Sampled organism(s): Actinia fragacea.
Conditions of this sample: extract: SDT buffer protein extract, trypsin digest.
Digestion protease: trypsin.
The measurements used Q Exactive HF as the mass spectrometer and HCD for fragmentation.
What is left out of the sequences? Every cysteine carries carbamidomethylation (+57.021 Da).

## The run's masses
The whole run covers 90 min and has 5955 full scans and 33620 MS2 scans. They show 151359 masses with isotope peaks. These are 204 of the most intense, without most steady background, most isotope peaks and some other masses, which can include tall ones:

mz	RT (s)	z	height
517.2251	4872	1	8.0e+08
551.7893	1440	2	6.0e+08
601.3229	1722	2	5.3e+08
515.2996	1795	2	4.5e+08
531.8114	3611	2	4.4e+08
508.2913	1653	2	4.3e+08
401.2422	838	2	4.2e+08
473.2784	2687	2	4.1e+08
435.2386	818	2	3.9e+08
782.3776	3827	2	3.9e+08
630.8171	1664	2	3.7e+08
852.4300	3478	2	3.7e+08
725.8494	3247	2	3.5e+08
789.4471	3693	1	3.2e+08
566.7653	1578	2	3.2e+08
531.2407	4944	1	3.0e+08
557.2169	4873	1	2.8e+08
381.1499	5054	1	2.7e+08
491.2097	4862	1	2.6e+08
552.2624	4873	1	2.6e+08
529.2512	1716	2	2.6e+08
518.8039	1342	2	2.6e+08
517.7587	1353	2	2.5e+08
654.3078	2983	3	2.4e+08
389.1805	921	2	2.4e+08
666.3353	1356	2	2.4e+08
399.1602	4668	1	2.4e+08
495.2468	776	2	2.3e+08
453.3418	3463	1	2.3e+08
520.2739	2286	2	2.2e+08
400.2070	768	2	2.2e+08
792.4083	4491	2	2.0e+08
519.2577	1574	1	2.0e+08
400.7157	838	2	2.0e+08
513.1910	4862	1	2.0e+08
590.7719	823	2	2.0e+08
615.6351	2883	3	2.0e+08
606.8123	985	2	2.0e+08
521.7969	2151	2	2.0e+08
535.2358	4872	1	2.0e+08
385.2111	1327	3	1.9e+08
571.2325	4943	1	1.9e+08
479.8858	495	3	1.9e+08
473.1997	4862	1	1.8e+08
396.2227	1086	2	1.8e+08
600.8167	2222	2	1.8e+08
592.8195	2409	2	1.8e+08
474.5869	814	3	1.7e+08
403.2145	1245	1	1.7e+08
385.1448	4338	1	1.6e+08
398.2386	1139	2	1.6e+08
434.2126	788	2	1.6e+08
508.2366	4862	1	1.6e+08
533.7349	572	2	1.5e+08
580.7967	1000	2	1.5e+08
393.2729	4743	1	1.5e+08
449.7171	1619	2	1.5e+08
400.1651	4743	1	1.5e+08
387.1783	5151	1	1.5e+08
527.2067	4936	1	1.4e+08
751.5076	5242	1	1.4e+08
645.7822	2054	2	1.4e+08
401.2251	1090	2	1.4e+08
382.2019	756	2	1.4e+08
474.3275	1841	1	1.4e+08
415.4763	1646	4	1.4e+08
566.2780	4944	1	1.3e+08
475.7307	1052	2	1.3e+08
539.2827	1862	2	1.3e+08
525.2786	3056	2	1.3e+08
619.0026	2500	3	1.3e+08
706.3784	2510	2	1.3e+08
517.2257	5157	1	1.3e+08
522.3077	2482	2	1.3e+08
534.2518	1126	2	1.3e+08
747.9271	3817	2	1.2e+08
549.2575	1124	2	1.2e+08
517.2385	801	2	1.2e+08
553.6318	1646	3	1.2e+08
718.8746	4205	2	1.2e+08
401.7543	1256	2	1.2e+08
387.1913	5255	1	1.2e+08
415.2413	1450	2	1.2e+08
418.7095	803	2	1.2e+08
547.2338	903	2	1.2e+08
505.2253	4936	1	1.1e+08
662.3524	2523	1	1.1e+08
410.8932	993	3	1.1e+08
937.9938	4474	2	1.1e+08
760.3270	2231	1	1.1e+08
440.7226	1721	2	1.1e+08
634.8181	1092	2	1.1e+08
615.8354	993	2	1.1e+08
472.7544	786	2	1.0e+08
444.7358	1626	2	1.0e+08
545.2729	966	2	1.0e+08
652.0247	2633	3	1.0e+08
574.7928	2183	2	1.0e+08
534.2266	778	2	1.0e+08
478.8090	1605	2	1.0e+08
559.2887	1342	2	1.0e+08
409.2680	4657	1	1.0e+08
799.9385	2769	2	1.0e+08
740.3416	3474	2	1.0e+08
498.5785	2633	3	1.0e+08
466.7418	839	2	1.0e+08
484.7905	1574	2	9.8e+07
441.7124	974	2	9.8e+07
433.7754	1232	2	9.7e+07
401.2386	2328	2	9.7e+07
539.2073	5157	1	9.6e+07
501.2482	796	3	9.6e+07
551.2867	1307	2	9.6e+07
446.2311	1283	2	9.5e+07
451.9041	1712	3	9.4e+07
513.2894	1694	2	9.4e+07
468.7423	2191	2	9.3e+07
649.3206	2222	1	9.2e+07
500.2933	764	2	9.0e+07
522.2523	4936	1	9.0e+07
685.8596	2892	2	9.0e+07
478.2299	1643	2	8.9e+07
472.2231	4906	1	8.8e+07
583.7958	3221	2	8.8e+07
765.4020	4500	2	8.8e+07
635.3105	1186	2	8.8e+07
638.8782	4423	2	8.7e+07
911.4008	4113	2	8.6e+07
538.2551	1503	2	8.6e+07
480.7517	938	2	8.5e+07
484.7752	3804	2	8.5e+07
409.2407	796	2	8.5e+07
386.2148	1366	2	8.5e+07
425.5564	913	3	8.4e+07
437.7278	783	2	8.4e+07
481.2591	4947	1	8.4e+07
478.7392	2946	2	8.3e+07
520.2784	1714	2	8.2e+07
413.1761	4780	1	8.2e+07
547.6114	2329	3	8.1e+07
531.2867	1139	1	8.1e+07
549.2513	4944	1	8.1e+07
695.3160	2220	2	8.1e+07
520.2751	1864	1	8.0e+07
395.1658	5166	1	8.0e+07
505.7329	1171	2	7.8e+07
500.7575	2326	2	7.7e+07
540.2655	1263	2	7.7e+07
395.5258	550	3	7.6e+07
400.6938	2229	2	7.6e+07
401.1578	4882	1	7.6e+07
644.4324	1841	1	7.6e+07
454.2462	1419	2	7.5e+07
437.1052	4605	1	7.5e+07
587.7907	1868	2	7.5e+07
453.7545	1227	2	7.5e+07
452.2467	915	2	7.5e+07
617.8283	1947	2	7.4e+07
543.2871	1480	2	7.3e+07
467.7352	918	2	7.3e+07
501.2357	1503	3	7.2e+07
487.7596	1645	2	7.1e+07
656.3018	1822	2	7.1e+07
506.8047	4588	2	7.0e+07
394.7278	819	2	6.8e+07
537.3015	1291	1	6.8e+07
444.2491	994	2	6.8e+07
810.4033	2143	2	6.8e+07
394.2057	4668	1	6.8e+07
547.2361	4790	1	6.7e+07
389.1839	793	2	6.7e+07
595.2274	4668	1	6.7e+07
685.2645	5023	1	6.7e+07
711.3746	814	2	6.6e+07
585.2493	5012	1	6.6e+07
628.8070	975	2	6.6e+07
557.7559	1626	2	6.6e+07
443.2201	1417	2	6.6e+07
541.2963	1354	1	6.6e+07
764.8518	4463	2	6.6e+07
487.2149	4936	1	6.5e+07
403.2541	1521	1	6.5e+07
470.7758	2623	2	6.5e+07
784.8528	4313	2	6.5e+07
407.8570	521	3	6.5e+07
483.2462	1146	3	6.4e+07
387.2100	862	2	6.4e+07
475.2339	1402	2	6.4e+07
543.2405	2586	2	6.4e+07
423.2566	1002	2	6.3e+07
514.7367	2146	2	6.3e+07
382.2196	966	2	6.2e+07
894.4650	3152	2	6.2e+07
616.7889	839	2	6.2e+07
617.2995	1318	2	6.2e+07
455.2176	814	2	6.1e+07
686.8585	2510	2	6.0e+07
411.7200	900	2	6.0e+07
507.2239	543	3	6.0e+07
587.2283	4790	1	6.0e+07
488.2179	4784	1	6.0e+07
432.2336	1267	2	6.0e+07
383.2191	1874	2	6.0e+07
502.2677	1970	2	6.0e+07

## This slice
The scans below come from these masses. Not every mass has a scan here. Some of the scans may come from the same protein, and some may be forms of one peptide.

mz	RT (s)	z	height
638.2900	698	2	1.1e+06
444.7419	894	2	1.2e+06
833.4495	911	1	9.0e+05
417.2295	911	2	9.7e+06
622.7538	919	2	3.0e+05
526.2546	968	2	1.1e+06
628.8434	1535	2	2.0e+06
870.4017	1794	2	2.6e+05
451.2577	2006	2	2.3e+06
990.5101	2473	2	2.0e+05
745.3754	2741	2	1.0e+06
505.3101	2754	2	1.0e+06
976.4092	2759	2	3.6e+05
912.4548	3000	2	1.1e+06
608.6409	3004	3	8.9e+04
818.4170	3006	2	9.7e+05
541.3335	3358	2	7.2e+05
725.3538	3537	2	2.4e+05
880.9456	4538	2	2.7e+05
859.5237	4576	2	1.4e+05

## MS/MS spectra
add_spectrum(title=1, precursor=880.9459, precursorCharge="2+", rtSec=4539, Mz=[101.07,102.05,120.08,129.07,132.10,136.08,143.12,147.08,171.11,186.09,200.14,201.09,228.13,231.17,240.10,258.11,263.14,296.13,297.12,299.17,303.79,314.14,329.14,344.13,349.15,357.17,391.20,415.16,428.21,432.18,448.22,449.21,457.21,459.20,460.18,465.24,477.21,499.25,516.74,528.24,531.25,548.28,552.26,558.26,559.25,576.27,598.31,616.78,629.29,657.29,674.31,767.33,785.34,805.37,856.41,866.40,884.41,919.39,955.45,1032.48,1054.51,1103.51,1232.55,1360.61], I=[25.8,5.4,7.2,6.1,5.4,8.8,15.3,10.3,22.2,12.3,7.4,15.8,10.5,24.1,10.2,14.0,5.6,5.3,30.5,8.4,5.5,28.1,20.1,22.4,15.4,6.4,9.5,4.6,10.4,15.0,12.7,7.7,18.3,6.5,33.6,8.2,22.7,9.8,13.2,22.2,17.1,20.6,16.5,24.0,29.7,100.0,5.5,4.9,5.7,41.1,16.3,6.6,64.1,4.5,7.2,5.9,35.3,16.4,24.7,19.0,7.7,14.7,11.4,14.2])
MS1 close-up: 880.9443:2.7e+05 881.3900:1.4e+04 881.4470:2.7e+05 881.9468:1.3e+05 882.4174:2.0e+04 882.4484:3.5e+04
First choice: QGQYVPMDIAEQVAVI
Probability correct: 99%
Protein: ATP synthase subunit alpha (LOC116299282, A0A6P8ICY6, Actinia tenebrosa)
Assigned peaks: 101.07 a1, 102.05 imm(E), 132.10 y1, 136.08 imm(Y), 143.12 internal VA-CO, 171.11 internal VA, 186.09 b2, 200.14 internal QV-CO, 201.09 internal AE, 228.13 internal QV, 231.17 y2, 240.10 internal EQ-H2O, 258.11 internal EQ, 263.14 internal YV, 296.13 b3-H2O, 297.12 b3-NH3, 299.17 internal QVA, 314.14 b3, 329.14 internal AEQ, 344.13 internal PMD, 349.15 internal GQY, 357.17 internal EQV, 391.20 internal QYV, 428.21 internal AEQV, 448.22 internal GQYV, 449.21 a4, 457.21 internal PMDI, 459.20 b4-H2O, 460.18 b4-NH3, 477.21 b4, 528.24 internal PMDIA, 548.28 a5, 558.26 b5-H2O, 559.25 b5-NH3, 576.27 b5, 657.29 internal PMDIAE, 919.39 b8, 1032.48 b9, 1103.51 b10, 1232.55 b11, 1360.61 b12

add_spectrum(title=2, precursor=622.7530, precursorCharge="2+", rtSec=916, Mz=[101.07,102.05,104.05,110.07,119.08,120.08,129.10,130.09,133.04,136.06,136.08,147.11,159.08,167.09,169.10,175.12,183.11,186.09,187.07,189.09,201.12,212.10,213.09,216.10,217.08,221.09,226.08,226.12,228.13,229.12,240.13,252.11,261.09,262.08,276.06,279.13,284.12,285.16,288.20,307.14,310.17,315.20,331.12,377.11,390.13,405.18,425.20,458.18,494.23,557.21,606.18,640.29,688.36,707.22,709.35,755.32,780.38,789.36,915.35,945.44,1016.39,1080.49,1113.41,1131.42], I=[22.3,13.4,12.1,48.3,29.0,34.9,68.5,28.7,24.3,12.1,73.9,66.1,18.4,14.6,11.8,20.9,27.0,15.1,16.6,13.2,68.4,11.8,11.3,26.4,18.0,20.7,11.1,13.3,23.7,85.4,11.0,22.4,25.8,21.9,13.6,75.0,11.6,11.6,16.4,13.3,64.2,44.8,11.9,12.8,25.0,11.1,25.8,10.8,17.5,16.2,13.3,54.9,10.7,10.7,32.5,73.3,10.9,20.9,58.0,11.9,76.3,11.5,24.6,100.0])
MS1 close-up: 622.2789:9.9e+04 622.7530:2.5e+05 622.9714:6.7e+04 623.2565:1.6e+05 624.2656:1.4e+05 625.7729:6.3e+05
First choice: IDTCDSQDYK
Probability correct: 90%
Protein: DBH-like monooxygenase protein 1 homolog isoform X1 (LOC116305630, A0A6P8J0I7, Actinia tenebrosa)
Assigned peaks: 101.07 imm(Q), 129.10 y1-H2O, 130.09 y1-NH3, 133.04 imm(C(cam)), 136.08 imm(Y), 147.11 y1, 189.09 internal DT-CO, 201.12 a2, 216.10 internal SQ, 217.08 internal DT, 229.12 b2, 262.08 internal TC, 276.06 internal CD, 310.17 y2, 331.12 internal DSQ, 377.11 internal DTC, 425.20 y3, 458.18 y7²⁺, 557.21 y9-H2O²⁺, 640.29 y5, 755.32 y6, 915.35 y7, 1016.39 y8, 1113.41 y9-H2O, 1131.42 y9

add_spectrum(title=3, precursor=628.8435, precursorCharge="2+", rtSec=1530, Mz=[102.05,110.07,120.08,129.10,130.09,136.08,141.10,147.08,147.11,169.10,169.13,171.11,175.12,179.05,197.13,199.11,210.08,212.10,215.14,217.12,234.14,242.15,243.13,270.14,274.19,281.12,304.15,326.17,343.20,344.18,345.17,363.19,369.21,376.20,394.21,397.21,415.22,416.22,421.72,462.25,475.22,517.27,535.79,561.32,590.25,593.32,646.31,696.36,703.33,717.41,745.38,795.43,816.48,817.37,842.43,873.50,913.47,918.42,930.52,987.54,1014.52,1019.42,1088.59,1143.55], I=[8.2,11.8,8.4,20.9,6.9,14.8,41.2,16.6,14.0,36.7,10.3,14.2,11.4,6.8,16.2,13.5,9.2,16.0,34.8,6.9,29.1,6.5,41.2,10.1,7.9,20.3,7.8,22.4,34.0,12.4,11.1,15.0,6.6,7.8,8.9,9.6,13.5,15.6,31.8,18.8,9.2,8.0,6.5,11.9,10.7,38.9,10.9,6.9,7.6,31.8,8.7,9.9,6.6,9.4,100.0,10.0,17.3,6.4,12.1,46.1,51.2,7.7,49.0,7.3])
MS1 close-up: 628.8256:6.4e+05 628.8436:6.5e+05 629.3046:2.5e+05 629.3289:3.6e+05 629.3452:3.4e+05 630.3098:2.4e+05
First choice: APTGGGVGVVVESK
Probability correct: 99%
Protein: 15-oxoprostaglandin 13-reductase (LOC116302321, A0A6P8IL17, Actinia tenebrosa)
Assigned peaks: 102.05 imm(E), 129.10 y1-H2O, 130.09 y1-NH3, 141.10 a2, 147.11 y1, 169.10 b2, 217.12 y2-NH3, 234.14 y2, 242.15 a3, 270.14 b3, 345.17 y3-H2O, 363.19 y3, 415.22 internal VVES, 462.25 y4, 535.79 y12-H2O²⁺, 561.32 y5, 593.32 y13²⁺, 696.36 b9, 717.41 y7, 795.43 b10, 816.48 y8, 873.50 y9, 930.52 y10, 987.54 y11, 1088.59 y12

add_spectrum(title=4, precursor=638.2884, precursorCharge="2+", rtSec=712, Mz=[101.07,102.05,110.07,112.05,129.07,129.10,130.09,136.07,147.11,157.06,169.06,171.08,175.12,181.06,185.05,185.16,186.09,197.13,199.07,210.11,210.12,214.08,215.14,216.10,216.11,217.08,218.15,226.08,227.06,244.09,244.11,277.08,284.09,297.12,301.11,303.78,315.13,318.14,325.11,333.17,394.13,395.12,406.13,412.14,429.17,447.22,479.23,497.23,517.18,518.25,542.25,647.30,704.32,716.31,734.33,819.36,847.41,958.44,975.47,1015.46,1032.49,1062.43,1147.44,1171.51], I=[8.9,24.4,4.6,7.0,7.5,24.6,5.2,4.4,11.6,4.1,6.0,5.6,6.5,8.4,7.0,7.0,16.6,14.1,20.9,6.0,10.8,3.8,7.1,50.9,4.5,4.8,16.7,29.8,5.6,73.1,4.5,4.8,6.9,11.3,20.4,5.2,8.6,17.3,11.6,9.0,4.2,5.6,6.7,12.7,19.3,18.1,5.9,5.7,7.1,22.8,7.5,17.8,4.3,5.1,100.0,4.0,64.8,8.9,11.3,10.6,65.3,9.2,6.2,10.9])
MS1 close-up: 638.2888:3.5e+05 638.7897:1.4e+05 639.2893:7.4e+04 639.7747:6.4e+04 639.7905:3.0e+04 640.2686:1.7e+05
First choice: NEGQISEANDAK
Probability correct: 99%
Protein: ATP synthase subunit alpha (LOC116299282, A0A6P8ICY6, Actinia tenebrosa)
Assigned peaks: 101.07 imm(Q), 102.05 imm(E), 129.10 y1-H2O, 130.09 y1-NH3, 147.11 y1, 186.09 internal GQ, 199.07 internal SE-H2O, 216.10 a2, 217.08 internal SE, 218.15 y2, 226.08 b2-H2O, 227.06 b2-NH3, 244.09 b2, 284.09 b3-NH3, 297.12 internal EGQ-H2O, 301.11 b3, 315.13 internal EGQ, 333.17 y3, 412.14 b4-NH3, 429.17 b4, 447.22 y4, 479.23 y9-H2O²⁺, 518.25 y5, 542.25 b5, 647.30 y6, 716.31 y7-H2O, 734.33 y7, 847.41 y8, 958.44 y9-NH3, 975.47 y9, 1015.46 y10-NH3, 1032.49 y10

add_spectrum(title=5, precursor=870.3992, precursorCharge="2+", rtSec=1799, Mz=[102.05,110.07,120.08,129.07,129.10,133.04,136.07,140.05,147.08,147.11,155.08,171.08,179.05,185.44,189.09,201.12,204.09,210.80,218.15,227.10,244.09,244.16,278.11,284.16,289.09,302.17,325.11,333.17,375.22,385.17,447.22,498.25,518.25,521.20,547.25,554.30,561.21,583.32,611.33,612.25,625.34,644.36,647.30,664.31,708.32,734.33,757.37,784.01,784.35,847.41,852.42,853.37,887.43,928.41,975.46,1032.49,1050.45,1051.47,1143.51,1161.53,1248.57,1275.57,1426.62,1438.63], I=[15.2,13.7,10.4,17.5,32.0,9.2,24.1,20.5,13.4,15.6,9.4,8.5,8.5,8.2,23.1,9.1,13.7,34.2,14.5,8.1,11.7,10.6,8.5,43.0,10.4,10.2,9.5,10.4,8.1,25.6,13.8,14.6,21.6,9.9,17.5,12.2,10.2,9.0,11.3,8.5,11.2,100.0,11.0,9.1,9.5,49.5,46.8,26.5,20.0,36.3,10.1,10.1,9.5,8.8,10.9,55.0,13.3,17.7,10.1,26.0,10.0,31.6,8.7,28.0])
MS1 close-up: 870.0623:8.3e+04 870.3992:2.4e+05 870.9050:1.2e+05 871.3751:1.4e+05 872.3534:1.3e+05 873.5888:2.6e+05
Compared with scan 4, this peptide measures about 464.22 Da heavier. The peaks in common include that scan's y3, y4, y5, y6, y7, y8, y9 and y10. Shifted by that mass: scan 4's b2 to 708.32 (b6 here).
First choice: TSIYNEGQISEANDAK
Probability correct: 90%
Protein: ATP synthase subunit alpha (LOC116299282, A0A6P8ICY6, Actinia tenebrosa)
Assigned peaks: 102.05 imm(E), 129.10 y1-H2O, 136.07 imm(Y), 147.11 y1, 171.08 b2-H2O, 189.09 b2, 201.12 y2-NH3, 218.15 y2, 284.16 b3-H2O, 302.17 b3, 333.17 y3, 447.22 y4, 518.25 y5, 647.30 y6, 708.32 b6, 734.33 y7, 847.41 y8, 975.46 y9, 1032.49 y10, 1143.51 y11-H2O, 1161.53 y11, 1275.57 y12, 1438.63 y13

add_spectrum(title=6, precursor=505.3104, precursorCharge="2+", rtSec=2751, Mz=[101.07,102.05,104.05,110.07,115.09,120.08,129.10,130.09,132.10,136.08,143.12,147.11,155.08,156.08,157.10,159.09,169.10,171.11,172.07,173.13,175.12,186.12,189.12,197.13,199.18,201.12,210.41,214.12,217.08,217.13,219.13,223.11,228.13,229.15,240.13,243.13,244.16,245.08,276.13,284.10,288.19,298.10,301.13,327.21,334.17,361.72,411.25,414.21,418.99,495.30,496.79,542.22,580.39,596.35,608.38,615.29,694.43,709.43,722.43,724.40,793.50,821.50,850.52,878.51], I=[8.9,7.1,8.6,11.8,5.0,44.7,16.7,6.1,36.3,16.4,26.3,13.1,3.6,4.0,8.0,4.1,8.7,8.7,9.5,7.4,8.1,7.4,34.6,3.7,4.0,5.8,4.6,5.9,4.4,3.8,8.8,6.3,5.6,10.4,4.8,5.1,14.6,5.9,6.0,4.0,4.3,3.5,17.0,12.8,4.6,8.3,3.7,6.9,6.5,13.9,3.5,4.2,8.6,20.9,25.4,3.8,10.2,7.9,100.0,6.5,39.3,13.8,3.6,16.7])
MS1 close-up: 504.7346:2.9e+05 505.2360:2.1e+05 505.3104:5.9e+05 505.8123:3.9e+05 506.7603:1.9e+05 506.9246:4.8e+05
First choice: GIRPAINVGL
Probability correct: 99%
Protein: ATP synthase subunit alpha (LOC116299282, A0A6P8ICY6, Actinia tenebrosa)
Assigned peaks: 129.10 internal VG-CO, 132.10 y1, 143.12 a2, 157.10 internal VG, 169.10 internal PA, 171.11 b2, 186.12 internal NV-CO, 189.12 y2, 214.12 internal NV, 228.13 internal IN, 288.19 y3, 327.21 b3, 361.72 b7²⁺, 411.25 b8²⁺, 495.30 b5, 496.79 precursor-NH3²⁺, 580.39 a6, 608.38 b6, 694.43 a7, 722.43 b7, 793.50 a8, 821.50 b8, 850.52 a9, 878.51 b9

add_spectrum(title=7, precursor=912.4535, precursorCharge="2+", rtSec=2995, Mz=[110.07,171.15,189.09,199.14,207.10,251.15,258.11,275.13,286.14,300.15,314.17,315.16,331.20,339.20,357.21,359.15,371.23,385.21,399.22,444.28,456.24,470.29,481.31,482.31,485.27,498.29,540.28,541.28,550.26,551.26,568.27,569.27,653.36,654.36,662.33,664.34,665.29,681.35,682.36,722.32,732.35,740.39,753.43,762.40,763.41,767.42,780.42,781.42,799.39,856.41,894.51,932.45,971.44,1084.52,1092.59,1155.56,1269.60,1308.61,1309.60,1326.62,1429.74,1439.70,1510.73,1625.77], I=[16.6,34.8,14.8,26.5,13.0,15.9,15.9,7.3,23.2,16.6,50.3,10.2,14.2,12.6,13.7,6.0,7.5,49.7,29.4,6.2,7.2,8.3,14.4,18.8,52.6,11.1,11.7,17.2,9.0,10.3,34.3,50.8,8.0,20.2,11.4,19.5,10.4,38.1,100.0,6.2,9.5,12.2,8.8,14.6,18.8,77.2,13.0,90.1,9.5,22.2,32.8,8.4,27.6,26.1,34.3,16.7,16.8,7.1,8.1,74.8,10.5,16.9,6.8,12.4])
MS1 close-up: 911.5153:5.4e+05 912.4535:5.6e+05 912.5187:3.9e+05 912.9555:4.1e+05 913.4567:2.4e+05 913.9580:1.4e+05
First choice: VVDALGNAIDGHGPITSST
Probability correct: 99%
Protein: ATP synthase subunit alpha (LOC116299282, A0A6P8ICY6, Actinia tenebrosa)
Assigned peaks: 110.07 imm(H), 171.15 a2, 189.09 y2-H2O, 199.14 b2, 207.10 y2, 286.14 internal VDA, 300.15 internal DAL, 314.17 b3, 357.21 a4, 385.21 b4, 399.22 internal VDAL, 470.29 a5, 498.29 b5, 569.27 y12-H2O²⁺, 662.33 y7, 740.39 b8, 799.39 y8, 856.41 y9, 971.44 y10, 1084.52 y11, 1155.56 y12, 1269.60 y13, 1308.61 y14-H2O, 1309.60 y14-NH3, 1326.62 y14, 1429.74 b15, 1439.70 y15, 1510.73 y16, 1625.77 y17

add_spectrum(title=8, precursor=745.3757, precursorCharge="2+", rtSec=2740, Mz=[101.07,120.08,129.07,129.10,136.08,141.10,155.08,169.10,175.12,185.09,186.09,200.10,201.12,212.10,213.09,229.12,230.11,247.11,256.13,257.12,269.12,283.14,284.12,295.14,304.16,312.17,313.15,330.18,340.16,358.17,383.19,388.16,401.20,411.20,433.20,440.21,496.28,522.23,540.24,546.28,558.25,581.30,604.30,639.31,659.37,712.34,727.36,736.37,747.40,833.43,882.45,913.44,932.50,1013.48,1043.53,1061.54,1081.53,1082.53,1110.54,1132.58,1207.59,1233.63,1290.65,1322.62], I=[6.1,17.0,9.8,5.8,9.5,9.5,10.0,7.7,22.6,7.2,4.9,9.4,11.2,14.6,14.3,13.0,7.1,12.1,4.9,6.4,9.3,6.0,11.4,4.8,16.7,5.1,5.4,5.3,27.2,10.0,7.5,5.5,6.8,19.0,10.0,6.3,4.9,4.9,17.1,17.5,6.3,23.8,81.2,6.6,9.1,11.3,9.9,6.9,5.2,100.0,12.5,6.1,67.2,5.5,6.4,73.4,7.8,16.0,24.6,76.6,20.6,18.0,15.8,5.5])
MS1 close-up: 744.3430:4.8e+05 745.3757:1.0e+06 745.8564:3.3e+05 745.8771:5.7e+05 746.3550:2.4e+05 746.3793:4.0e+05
First choice: AGAGTAEVSSILEER
Probability correct: 99%
Protein: ATP synthase subunit alpha (LOC116299282, A0A6P8ICY6, Actinia tenebrosa)
Assigned peaks: 101.07 a2, 129.07 b2, 175.12 y1, 186.09 internal GAG, 200.10 b3, 201.12 internal SI, 212.10 internal AGT-H2O, 229.12 internal EV, 230.11 internal AGT, 257.12 b4, 304.16 y2, 330.18 a5, 340.16 b5-H2O, 358.17 b5, 401.20 internal TAEV, 411.20 b6-H2O, 433.20 y3, 540.24 b7-H2O, 546.28 y4, 558.25 b7, 639.31 b8-H2O, 659.37 y5, 736.37 precursor-H2O²⁺, 833.43 y7, 932.50 y8, 1043.53 y9-H2O, 1061.54 y9, 1132.58 y10, 1233.63 y11, 1290.65 y12

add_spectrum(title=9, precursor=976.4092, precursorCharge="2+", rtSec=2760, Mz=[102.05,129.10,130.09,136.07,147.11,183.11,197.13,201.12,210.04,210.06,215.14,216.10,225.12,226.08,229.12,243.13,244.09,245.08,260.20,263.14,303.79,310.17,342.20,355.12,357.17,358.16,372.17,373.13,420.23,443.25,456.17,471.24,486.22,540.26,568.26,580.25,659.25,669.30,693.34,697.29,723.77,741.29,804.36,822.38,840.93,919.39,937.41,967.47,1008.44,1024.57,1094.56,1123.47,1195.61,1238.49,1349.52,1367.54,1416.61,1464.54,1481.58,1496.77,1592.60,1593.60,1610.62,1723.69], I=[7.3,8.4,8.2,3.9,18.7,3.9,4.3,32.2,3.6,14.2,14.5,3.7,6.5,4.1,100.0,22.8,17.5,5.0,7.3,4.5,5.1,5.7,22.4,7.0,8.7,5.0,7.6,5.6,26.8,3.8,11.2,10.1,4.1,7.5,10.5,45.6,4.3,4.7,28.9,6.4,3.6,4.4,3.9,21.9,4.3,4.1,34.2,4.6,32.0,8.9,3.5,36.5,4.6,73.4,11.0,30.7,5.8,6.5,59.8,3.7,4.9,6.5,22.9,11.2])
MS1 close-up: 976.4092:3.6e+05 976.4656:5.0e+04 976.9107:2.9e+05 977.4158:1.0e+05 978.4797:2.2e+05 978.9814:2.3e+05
First choice: VELENEDDADELCCIK
Probability correct: 99%
Protein: Glycine-rich RNA-binding protein 10-like (LOC116292892, A0A6P8HU01, Actinia tenebrosa)
Assigned peaks: 102.05 imm(E), 129.10 y1-H2O, 130.09 y1-NH3, 147.11 y1, 201.12 a2, 215.14 internal EL-CO, 216.10 internal EN-CO, 225.12 internal EL-H2O, 226.08 internal EN-H2O, 229.12 b2, 243.13 internal EL, 244.09 internal EN, 245.08 internal ED, 260.20 y2, 342.20 b3, 355.12 internal ENE-H2O, 357.17 internal LEN, 358.16 internal DEL, 372.17 internal ELE, 373.13 internal ENE, 420.23 y3, 443.25 a4, 471.24 b4, 486.22 internal ELEN, 568.26 b5-NH3, 580.25 y4, 693.34 y5, 697.29 b6-NH3, 741.29 y12²⁺, 804.36 y6-H2O, 822.38 y6, 919.39 y7-H2O, 937.41 y7, 1008.44 y8, 1123.47 y9, 1238.49 y10, 1349.52 y11-H2O, 1367.54 y11, 1464.54 y12-NH3, 1481.58 y12, 1592.60 y13-H2O, 1593.60 y13-NH3, 1610.62 y13, 1723.69 y14

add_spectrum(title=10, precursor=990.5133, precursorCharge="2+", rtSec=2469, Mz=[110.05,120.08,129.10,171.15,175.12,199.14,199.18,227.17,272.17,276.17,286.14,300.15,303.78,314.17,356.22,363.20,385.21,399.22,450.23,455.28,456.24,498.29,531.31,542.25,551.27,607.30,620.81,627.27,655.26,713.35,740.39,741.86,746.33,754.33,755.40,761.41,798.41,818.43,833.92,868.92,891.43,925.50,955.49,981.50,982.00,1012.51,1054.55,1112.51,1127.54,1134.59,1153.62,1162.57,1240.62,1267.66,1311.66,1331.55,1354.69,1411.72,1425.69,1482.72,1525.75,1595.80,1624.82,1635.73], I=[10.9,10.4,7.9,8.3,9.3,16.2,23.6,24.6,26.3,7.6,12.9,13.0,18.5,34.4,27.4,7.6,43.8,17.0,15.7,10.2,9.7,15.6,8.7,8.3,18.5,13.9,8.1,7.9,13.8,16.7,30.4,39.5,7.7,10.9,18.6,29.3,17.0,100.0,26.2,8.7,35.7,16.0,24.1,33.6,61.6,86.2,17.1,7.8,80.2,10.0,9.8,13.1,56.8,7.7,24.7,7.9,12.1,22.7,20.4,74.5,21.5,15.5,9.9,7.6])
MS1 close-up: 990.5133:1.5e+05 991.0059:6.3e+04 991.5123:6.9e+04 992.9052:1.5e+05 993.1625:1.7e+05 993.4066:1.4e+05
Compared with scan 7, this peptide measures about 156.12 Da heavier. Shared peaks include scan 7's b2, b3, b4, b5 and b8. Shifted by that mass: scan 7's y8 to 955.49 (y9 here), y9 to 1012.51 (y10 here), y10 to 1127.54 (y11 here), y11 to 1240.62 (y12 here), y12 to 1311.66 (y13 here).
First choice: VVDALGNAIDGHGPITSSTR
Probability correct: 90%
Protein: ATP synthase subunit alpha (LOC116299282, A0A6P8ICY6, Actinia tenebrosa)
Assigned peaks: 171.15 a2, 175.12 y1, 199.14 b2, 276.17 y2, 286.14 internal VDA, 300.15 internal DAL, 314.17 b3, 363.20 y3, 385.21 b4, 399.22 internal VDAL, 450.23 y4, 498.29 b5, 551.27 y5, 620.81 y12²⁺, 713.35 y14²⁺, 740.39 b8, 741.86 y15²⁺, 761.41 y7, 798.41 y16²⁺, 818.43 y8, 833.92 y17²⁺, 891.43 y18²⁺, 955.49 y9, 981.50 precursor-H2O²⁺, 982.00 precursor-H2O²⁺ M+1, 1012.51 y10, 1127.54 y11, 1134.59 a12, 1162.57 b12, 1240.62 y12, 1311.66 y13, 1411.72 b15-H2O, 1425.69 y14, 1482.72 y15, 1595.80 y16

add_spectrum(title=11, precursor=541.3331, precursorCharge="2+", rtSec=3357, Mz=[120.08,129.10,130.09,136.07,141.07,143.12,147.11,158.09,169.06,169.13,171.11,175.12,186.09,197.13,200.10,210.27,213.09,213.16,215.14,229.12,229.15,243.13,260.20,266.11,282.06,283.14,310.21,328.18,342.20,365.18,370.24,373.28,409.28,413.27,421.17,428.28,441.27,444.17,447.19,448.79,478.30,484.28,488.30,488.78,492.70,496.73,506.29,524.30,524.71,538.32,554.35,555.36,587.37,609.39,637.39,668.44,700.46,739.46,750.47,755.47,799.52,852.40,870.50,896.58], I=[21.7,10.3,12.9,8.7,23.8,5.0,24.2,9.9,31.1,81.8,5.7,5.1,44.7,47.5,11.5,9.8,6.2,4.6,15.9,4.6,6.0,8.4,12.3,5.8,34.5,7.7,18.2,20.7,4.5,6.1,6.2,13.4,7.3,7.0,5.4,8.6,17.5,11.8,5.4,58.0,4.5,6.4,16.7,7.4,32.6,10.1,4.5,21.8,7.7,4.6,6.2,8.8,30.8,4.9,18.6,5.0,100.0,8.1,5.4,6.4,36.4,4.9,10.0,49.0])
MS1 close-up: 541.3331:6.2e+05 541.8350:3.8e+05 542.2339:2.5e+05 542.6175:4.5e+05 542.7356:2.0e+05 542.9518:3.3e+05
First choice: ANPVLVDLIK
Probability correct: 99%
Protein: Glycine-rich RNA-binding protein 10-like (LOC116292892, A0A6P8HU01, Actinia tenebrosa)
Assigned peaks: 129.10 y1-H2O, 130.09 y1-NH3, 147.11 y1, 158.09 a2, 169.06 b2-NH3, 169.13 internal PV-CO, 186.09 b2, 197.13 internal PV, 213.16 internal VL, 229.12 internal DL, 260.20 y2, 266.11 b3-NH3, 283.14 b3, 310.21 internal PVL, 328.18 internal LVD, 342.20 internal DLI, 365.18 b4-NH3, 373.28 y3, 409.28 internal PVLV, 441.27 internal LVDL, 448.79 y8²⁺, 488.30 y4, 524.30 internal PVLVD, 587.37 y5, 637.39 internal PVLVDL, 700.46 y6, 799.52 y7, 896.58 y8

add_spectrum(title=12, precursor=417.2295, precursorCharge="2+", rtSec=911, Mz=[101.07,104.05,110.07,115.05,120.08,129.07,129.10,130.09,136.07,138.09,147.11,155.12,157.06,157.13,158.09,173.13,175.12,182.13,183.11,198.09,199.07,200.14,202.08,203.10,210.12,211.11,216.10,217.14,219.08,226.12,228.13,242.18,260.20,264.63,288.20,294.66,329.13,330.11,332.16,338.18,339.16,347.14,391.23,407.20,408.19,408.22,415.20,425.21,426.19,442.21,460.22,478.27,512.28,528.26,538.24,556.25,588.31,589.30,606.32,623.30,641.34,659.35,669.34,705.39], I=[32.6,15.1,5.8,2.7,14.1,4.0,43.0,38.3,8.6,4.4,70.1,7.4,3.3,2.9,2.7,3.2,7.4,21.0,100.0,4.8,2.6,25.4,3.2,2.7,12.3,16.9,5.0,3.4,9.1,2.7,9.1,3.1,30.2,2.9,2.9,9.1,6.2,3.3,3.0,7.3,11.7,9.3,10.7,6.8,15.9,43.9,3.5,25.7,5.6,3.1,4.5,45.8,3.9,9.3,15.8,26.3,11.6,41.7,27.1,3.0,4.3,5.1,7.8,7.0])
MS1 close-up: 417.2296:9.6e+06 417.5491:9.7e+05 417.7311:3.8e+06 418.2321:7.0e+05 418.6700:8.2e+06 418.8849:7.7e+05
First choice: QVAGSMKL
Probability correct: 99%
Protein: ATP synthase subunit alpha (LOC116299282, A0A6P8ICY6, Actinia tenebrosa)
Assigned peaks: 101.07 a1, 104.05 imm(M), 129.07 internal AG, 198.09 internal AGS-H2O, 200.14 a2, 210.12 b2-H2O, 211.11 b2-NH3, 216.10 internal AGS, 219.08 internal SM, 228.13 b2, 242.18 y2-H2O, 260.20 y2, 294.66 y6-H2O²⁺, 338.18 b4-H2O, 339.16 b4-NH3, 347.14 internal AGSM, 391.23 y3, 408.22 precursor-H2O²⁺, 425.21 b5-H2O, 426.19 b5-NH3, 478.27 y4, 556.25 b6-H2O, 588.31 y6-H2O, 589.30 y6-NH3, 606.32 y6, 705.39 y7

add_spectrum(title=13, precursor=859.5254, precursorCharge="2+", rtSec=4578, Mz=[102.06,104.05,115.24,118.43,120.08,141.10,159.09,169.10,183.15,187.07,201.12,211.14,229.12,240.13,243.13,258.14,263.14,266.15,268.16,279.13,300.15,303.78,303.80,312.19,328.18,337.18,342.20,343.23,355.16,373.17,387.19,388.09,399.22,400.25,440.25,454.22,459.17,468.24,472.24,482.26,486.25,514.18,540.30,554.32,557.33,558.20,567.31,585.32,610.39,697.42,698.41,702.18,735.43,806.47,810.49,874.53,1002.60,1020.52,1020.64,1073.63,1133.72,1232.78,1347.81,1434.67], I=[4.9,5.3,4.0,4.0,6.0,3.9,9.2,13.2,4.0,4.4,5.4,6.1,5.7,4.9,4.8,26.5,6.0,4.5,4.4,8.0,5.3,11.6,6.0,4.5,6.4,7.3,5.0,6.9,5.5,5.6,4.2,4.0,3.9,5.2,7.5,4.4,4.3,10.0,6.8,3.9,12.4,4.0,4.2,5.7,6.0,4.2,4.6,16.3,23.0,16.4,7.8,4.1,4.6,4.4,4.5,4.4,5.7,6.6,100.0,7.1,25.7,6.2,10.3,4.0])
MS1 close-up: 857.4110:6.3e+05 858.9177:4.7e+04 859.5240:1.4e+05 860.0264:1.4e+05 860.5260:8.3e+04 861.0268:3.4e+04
First choice: SGLLDVLPILSPLGPVK
Probability correct: 99%
Protein: Beta-galactosidase (LOC116296428, A0A6P8HY59, Actinia tenebrosa)
Assigned peaks: 183.15 internal LP-CO, 201.12 internal LS, 211.14 internal LP, 229.12 internal LD, 240.13 b3-H2O, 258.14 b3, 268.16 internal PLG, 328.18 internal LDV, 342.20 internal LLD, 343.23 y3, 399.22 internal GLLD, 400.25 y4, 468.24 b5-H2O, 486.25 b5, 557.33 a6, 567.31 b6-H2O, 585.32 b6, 610.39 y6, 697.42 y7, 1020.64 y10, 1133.72 y11, 1232.78 y12, 1347.81 y13

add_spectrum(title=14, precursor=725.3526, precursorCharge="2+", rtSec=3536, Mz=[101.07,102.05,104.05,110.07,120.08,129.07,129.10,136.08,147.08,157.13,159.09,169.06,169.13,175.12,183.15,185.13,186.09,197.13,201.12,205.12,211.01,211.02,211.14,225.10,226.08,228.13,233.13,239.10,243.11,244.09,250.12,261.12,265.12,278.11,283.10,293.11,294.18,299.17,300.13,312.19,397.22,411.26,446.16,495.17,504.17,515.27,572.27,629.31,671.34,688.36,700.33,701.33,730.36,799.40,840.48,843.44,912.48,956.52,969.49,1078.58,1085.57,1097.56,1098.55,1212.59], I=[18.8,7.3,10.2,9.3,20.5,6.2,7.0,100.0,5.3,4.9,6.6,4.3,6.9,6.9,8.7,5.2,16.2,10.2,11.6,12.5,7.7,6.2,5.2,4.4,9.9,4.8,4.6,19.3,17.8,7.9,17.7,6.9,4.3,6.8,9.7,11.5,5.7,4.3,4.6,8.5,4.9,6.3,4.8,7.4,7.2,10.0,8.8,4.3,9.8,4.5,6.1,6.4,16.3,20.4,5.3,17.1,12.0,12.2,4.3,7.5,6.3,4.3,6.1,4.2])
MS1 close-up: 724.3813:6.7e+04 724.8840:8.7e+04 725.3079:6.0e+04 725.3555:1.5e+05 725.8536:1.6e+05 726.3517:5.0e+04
First choice: VPLTMEQIGQNYG
Probability correct: 99%
Protein: Beta-galactosidase (LOC116296428, A0A6P8HY59, Actinia tenebrosa)
Assigned peaks: 101.07 imm(Q), 102.05 imm(E), 104.05 imm(M), 136.08 imm(Y), 169.13 a2, 197.13 b2, 239.10 y2, 294.18 internal PLT-H2O, 299.17 internal QIG, 300.13 internal GQN, 312.19 internal PLT, 411.26 b4, 572.27 internal PLTME, 671.34 b6, 700.33 internal PLTMEQ, 799.40 b7, 912.48 b8, 969.49 b9, 1097.56 b10

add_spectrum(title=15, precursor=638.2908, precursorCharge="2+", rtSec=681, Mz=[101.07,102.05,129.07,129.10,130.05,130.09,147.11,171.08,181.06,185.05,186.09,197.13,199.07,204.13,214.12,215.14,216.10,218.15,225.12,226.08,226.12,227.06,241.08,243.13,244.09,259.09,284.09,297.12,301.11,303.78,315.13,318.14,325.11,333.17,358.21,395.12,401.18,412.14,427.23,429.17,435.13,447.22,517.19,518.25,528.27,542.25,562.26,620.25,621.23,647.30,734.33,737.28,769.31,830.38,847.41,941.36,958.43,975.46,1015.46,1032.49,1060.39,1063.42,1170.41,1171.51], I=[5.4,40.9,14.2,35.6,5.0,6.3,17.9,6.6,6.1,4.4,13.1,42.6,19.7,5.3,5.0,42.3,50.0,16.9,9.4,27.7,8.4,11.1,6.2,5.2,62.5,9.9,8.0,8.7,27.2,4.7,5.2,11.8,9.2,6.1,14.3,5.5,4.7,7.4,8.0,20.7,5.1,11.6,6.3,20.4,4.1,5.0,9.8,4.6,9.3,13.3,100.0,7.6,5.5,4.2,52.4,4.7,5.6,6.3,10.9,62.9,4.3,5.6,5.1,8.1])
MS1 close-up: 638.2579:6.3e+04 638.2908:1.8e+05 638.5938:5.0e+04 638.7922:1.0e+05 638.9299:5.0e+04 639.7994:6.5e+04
Same precursor as scan 4. The peaks in common include that scan's y3, y4, y5, y6, y7, y8, y9 and y10.
First choice: NEGQISEANDAK
Probability correct: 99%
Protein: ATP synthase subunit alpha (LOC116299282, A0A6P8ICY6, Actinia tenebrosa)
Assigned peaks: 101.07 imm(Q), 102.05 imm(E), 129.10 y1-H2O, 130.09 y1-NH3, 147.11 y1, 186.09 internal GQ, 216.10 a2, 218.15 y2, 226.08 b2-H2O, 227.06 b2-NH3, 244.09 b2, 284.09 b3-NH3, 297.12 internal EGQ-H2O, 301.11 b3, 315.13 internal EGQ, 333.17 y3, 401.18 a4, 412.14 b4-NH3, 429.17 b4, 447.22 y4, 518.25 y5, 542.25 b5, 647.30 y6, 734.33 y7, 830.38 y8-NH3, 847.41 y8, 975.46 y9, 1015.46 y10-NH3, 1032.49 y10

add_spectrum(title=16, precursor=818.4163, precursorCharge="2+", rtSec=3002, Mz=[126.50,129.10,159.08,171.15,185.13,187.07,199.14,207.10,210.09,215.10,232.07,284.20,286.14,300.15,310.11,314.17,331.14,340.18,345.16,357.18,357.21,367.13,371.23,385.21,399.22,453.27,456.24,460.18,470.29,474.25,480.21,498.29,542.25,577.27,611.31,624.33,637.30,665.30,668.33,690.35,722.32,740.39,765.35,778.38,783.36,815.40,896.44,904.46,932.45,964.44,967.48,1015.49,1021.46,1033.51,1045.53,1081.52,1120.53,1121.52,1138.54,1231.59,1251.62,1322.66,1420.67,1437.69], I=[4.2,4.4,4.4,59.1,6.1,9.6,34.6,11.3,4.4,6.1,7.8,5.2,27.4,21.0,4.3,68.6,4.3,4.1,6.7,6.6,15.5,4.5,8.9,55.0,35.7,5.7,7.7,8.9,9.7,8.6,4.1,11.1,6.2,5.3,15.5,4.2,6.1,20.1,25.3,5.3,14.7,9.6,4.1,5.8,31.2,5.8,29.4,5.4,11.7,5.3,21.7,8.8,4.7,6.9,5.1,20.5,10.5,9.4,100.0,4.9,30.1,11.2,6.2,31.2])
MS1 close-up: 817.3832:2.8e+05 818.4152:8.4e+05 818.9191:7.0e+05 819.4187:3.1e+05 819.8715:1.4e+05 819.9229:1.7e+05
Against scan 7, the neutral mass is about 188.07 Da lighter. The peaks in common include scan 7's b2, b3, b4, b5 and b8. Moved by the same mass: that scan's y7 to 474.25 (y5 here), y8 to 611.31 (y6 here), y9 to 668.33 (y7 here), y10 to 783.36 (y8 here), y11 to 896.44 (y9 here).
First choice: VVDALGNAIDGHGPITS
Probability correct: 99%
Protein: ATP synthase subunit alpha (LOC116299282, A0A6P8ICY6, Actinia tenebrosa)
Assigned peaks: 159.08 internal DA-CO, 171.15 a2, 185.13 internal AL, 187.07 internal DA, 199.14 b2, 207.10 y2, 215.10 internal VD, 286.14 internal VDA, 300.15 internal DAL, 310.11 internal DGH, 314.17 b3, 357.18 internal DALG, 357.21 a4, 367.13 internal DGHG, 385.21 b4, 399.22 y4-H2O, 456.24 y5-H2O, 470.29 a5, 474.25 y5, 498.29 b5, 611.31 y6, 668.33 y7, 740.39 b8, 765.35 y8-H2O, 783.36 y8, 896.44 y9, 967.48 y10, 1081.52 y11, 1120.53 y12-H2O, 1121.52 y12-NH3, 1138.54 y12, 1251.62 y13, 1322.66 y14, 1420.67 y15-NH3, 1437.69 y15

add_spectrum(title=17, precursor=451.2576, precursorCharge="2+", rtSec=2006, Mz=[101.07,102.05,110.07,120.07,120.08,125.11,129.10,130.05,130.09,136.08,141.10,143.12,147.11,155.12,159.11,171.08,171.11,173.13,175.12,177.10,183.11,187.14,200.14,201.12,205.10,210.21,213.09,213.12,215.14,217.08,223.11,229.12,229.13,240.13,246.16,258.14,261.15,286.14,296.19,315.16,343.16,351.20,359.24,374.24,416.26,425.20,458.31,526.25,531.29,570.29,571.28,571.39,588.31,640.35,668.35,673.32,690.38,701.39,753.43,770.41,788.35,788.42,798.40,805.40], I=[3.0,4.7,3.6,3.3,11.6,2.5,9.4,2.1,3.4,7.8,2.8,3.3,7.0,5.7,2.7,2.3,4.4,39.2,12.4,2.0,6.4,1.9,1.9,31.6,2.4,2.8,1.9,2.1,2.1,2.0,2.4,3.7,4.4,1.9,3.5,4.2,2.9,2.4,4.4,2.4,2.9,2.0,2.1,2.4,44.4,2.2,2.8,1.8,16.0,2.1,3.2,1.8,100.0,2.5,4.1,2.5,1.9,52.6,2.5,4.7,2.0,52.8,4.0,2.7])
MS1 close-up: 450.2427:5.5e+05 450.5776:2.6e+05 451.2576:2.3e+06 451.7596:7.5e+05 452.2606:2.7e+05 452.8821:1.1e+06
First choice: LSIGDGIAR
Probability correct: 99%
Protein: ATP synthase subunit alpha (LOC116299282, A0A6P8ICY6, Actinia tenebrosa)
Assigned peaks: 143.12 internal IG-CO, 171.11 internal IG, 173.13 a2, 175.12 y1, 183.11 b2-H2O, 201.12 b2, 229.13 y2-NH3, 240.13 internal SIG-H2O, 246.16 y2, 258.14 internal SIG, 286.14 internal IGD, 296.19 b3-H2O, 343.16 internal IGDG, 351.20 y7²⁺, 359.24 y3, 416.26 y4, 531.29 y5, 570.29 y6-H2O, 571.28 y6-NH3, 588.31 y6, 701.39 y7, 770.41 y8-H2O, 788.42 y8

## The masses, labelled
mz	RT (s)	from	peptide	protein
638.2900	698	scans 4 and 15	NEGQISEANDAK	ATP synthase subunit alpha (A0A6P8ICY6)
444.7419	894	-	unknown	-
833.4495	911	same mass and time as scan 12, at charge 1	QVAGSMKL	ATP synthase subunit alpha (A0A6P8ICY6)
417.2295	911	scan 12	QVAGSMKL	ATP synthase subunit alpha (A0A6P8ICY6)
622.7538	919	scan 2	IDTCDSQDYK	DBH-like monooxygenase protein 1 homolog isoform X1 (A0A6P8J0I7)
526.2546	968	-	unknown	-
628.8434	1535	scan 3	APTGGGVGVVVESK	15-oxoprostaglandin 13-reductase (A0A6P8IL17)
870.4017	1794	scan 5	TSIYNEGQISEANDAK	ATP synthase subunit alpha (A0A6P8ICY6)
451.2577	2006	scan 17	LSIGDGIAR	ATP synthase subunit alpha (A0A6P8ICY6)
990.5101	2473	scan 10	VVDALGNAIDGHGPITSSTR	ATP synthase subunit alpha (A0A6P8ICY6)
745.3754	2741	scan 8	AGAGTAEVSSILEER	ATP synthase subunit alpha (A0A6P8ICY6)
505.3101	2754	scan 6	GIRPAINVGL	ATP synthase subunit alpha (A0A6P8ICY6)
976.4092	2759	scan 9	VELENEDDADELCCIK	Glycine-rich RNA-binding protein 10-like (A0A6P8HU01)
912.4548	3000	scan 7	VVDALGNAIDGHGPITSST	ATP synthase subunit alpha (A0A6P8ICY6)
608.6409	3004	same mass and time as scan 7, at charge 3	VVDALGNAIDGHGPITSST	ATP synthase subunit alpha (A0A6P8ICY6)
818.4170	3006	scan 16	VVDALGNAIDGHGPITS	ATP synthase subunit alpha (A0A6P8ICY6)
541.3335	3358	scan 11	ANPVLVDLIK	Glycine-rich RNA-binding protein 10-like (A0A6P8HU01)
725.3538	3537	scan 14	VPLTMEQIGQNYG	Beta-galactosidase (A0A6P8HY59)
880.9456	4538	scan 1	QGQYVPMDIAEQVAVI	ATP synthase subunit alpha (A0A6P8ICY6)
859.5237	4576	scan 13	SGLLDVLPILSPLGPVK	Beta-galactosidase (A0A6P8HY59)

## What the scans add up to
- Scans 1, 4, 5, 6, 7, 8, 10, 12, 15, 16 and 17: 10 peptides of ATP synthase subunit alpha (LOC116299282, A0A6P8ICY6, Actinia tenebrosa). These scans cover residues 46-60, 77-85, 152-171, 405-414, 430-437, 475-490 and 526-541 of its 554 residues.
- Scans 9 and 11: 2 peptides of Glycine-rich RNA-binding protein 10-like (LOC116292892, A0A6P8HU01, Actinia tenebrosa). These scans cover residues 131-140 and 154-169 of its 308 residues.
- Scans 13 and 14: 2 peptides of Beta-galactosidase (LOC116296428, A0A6P8HY59, Actinia tenebrosa). These scans cover residues 385-401 and 404-416 of its 688 residues.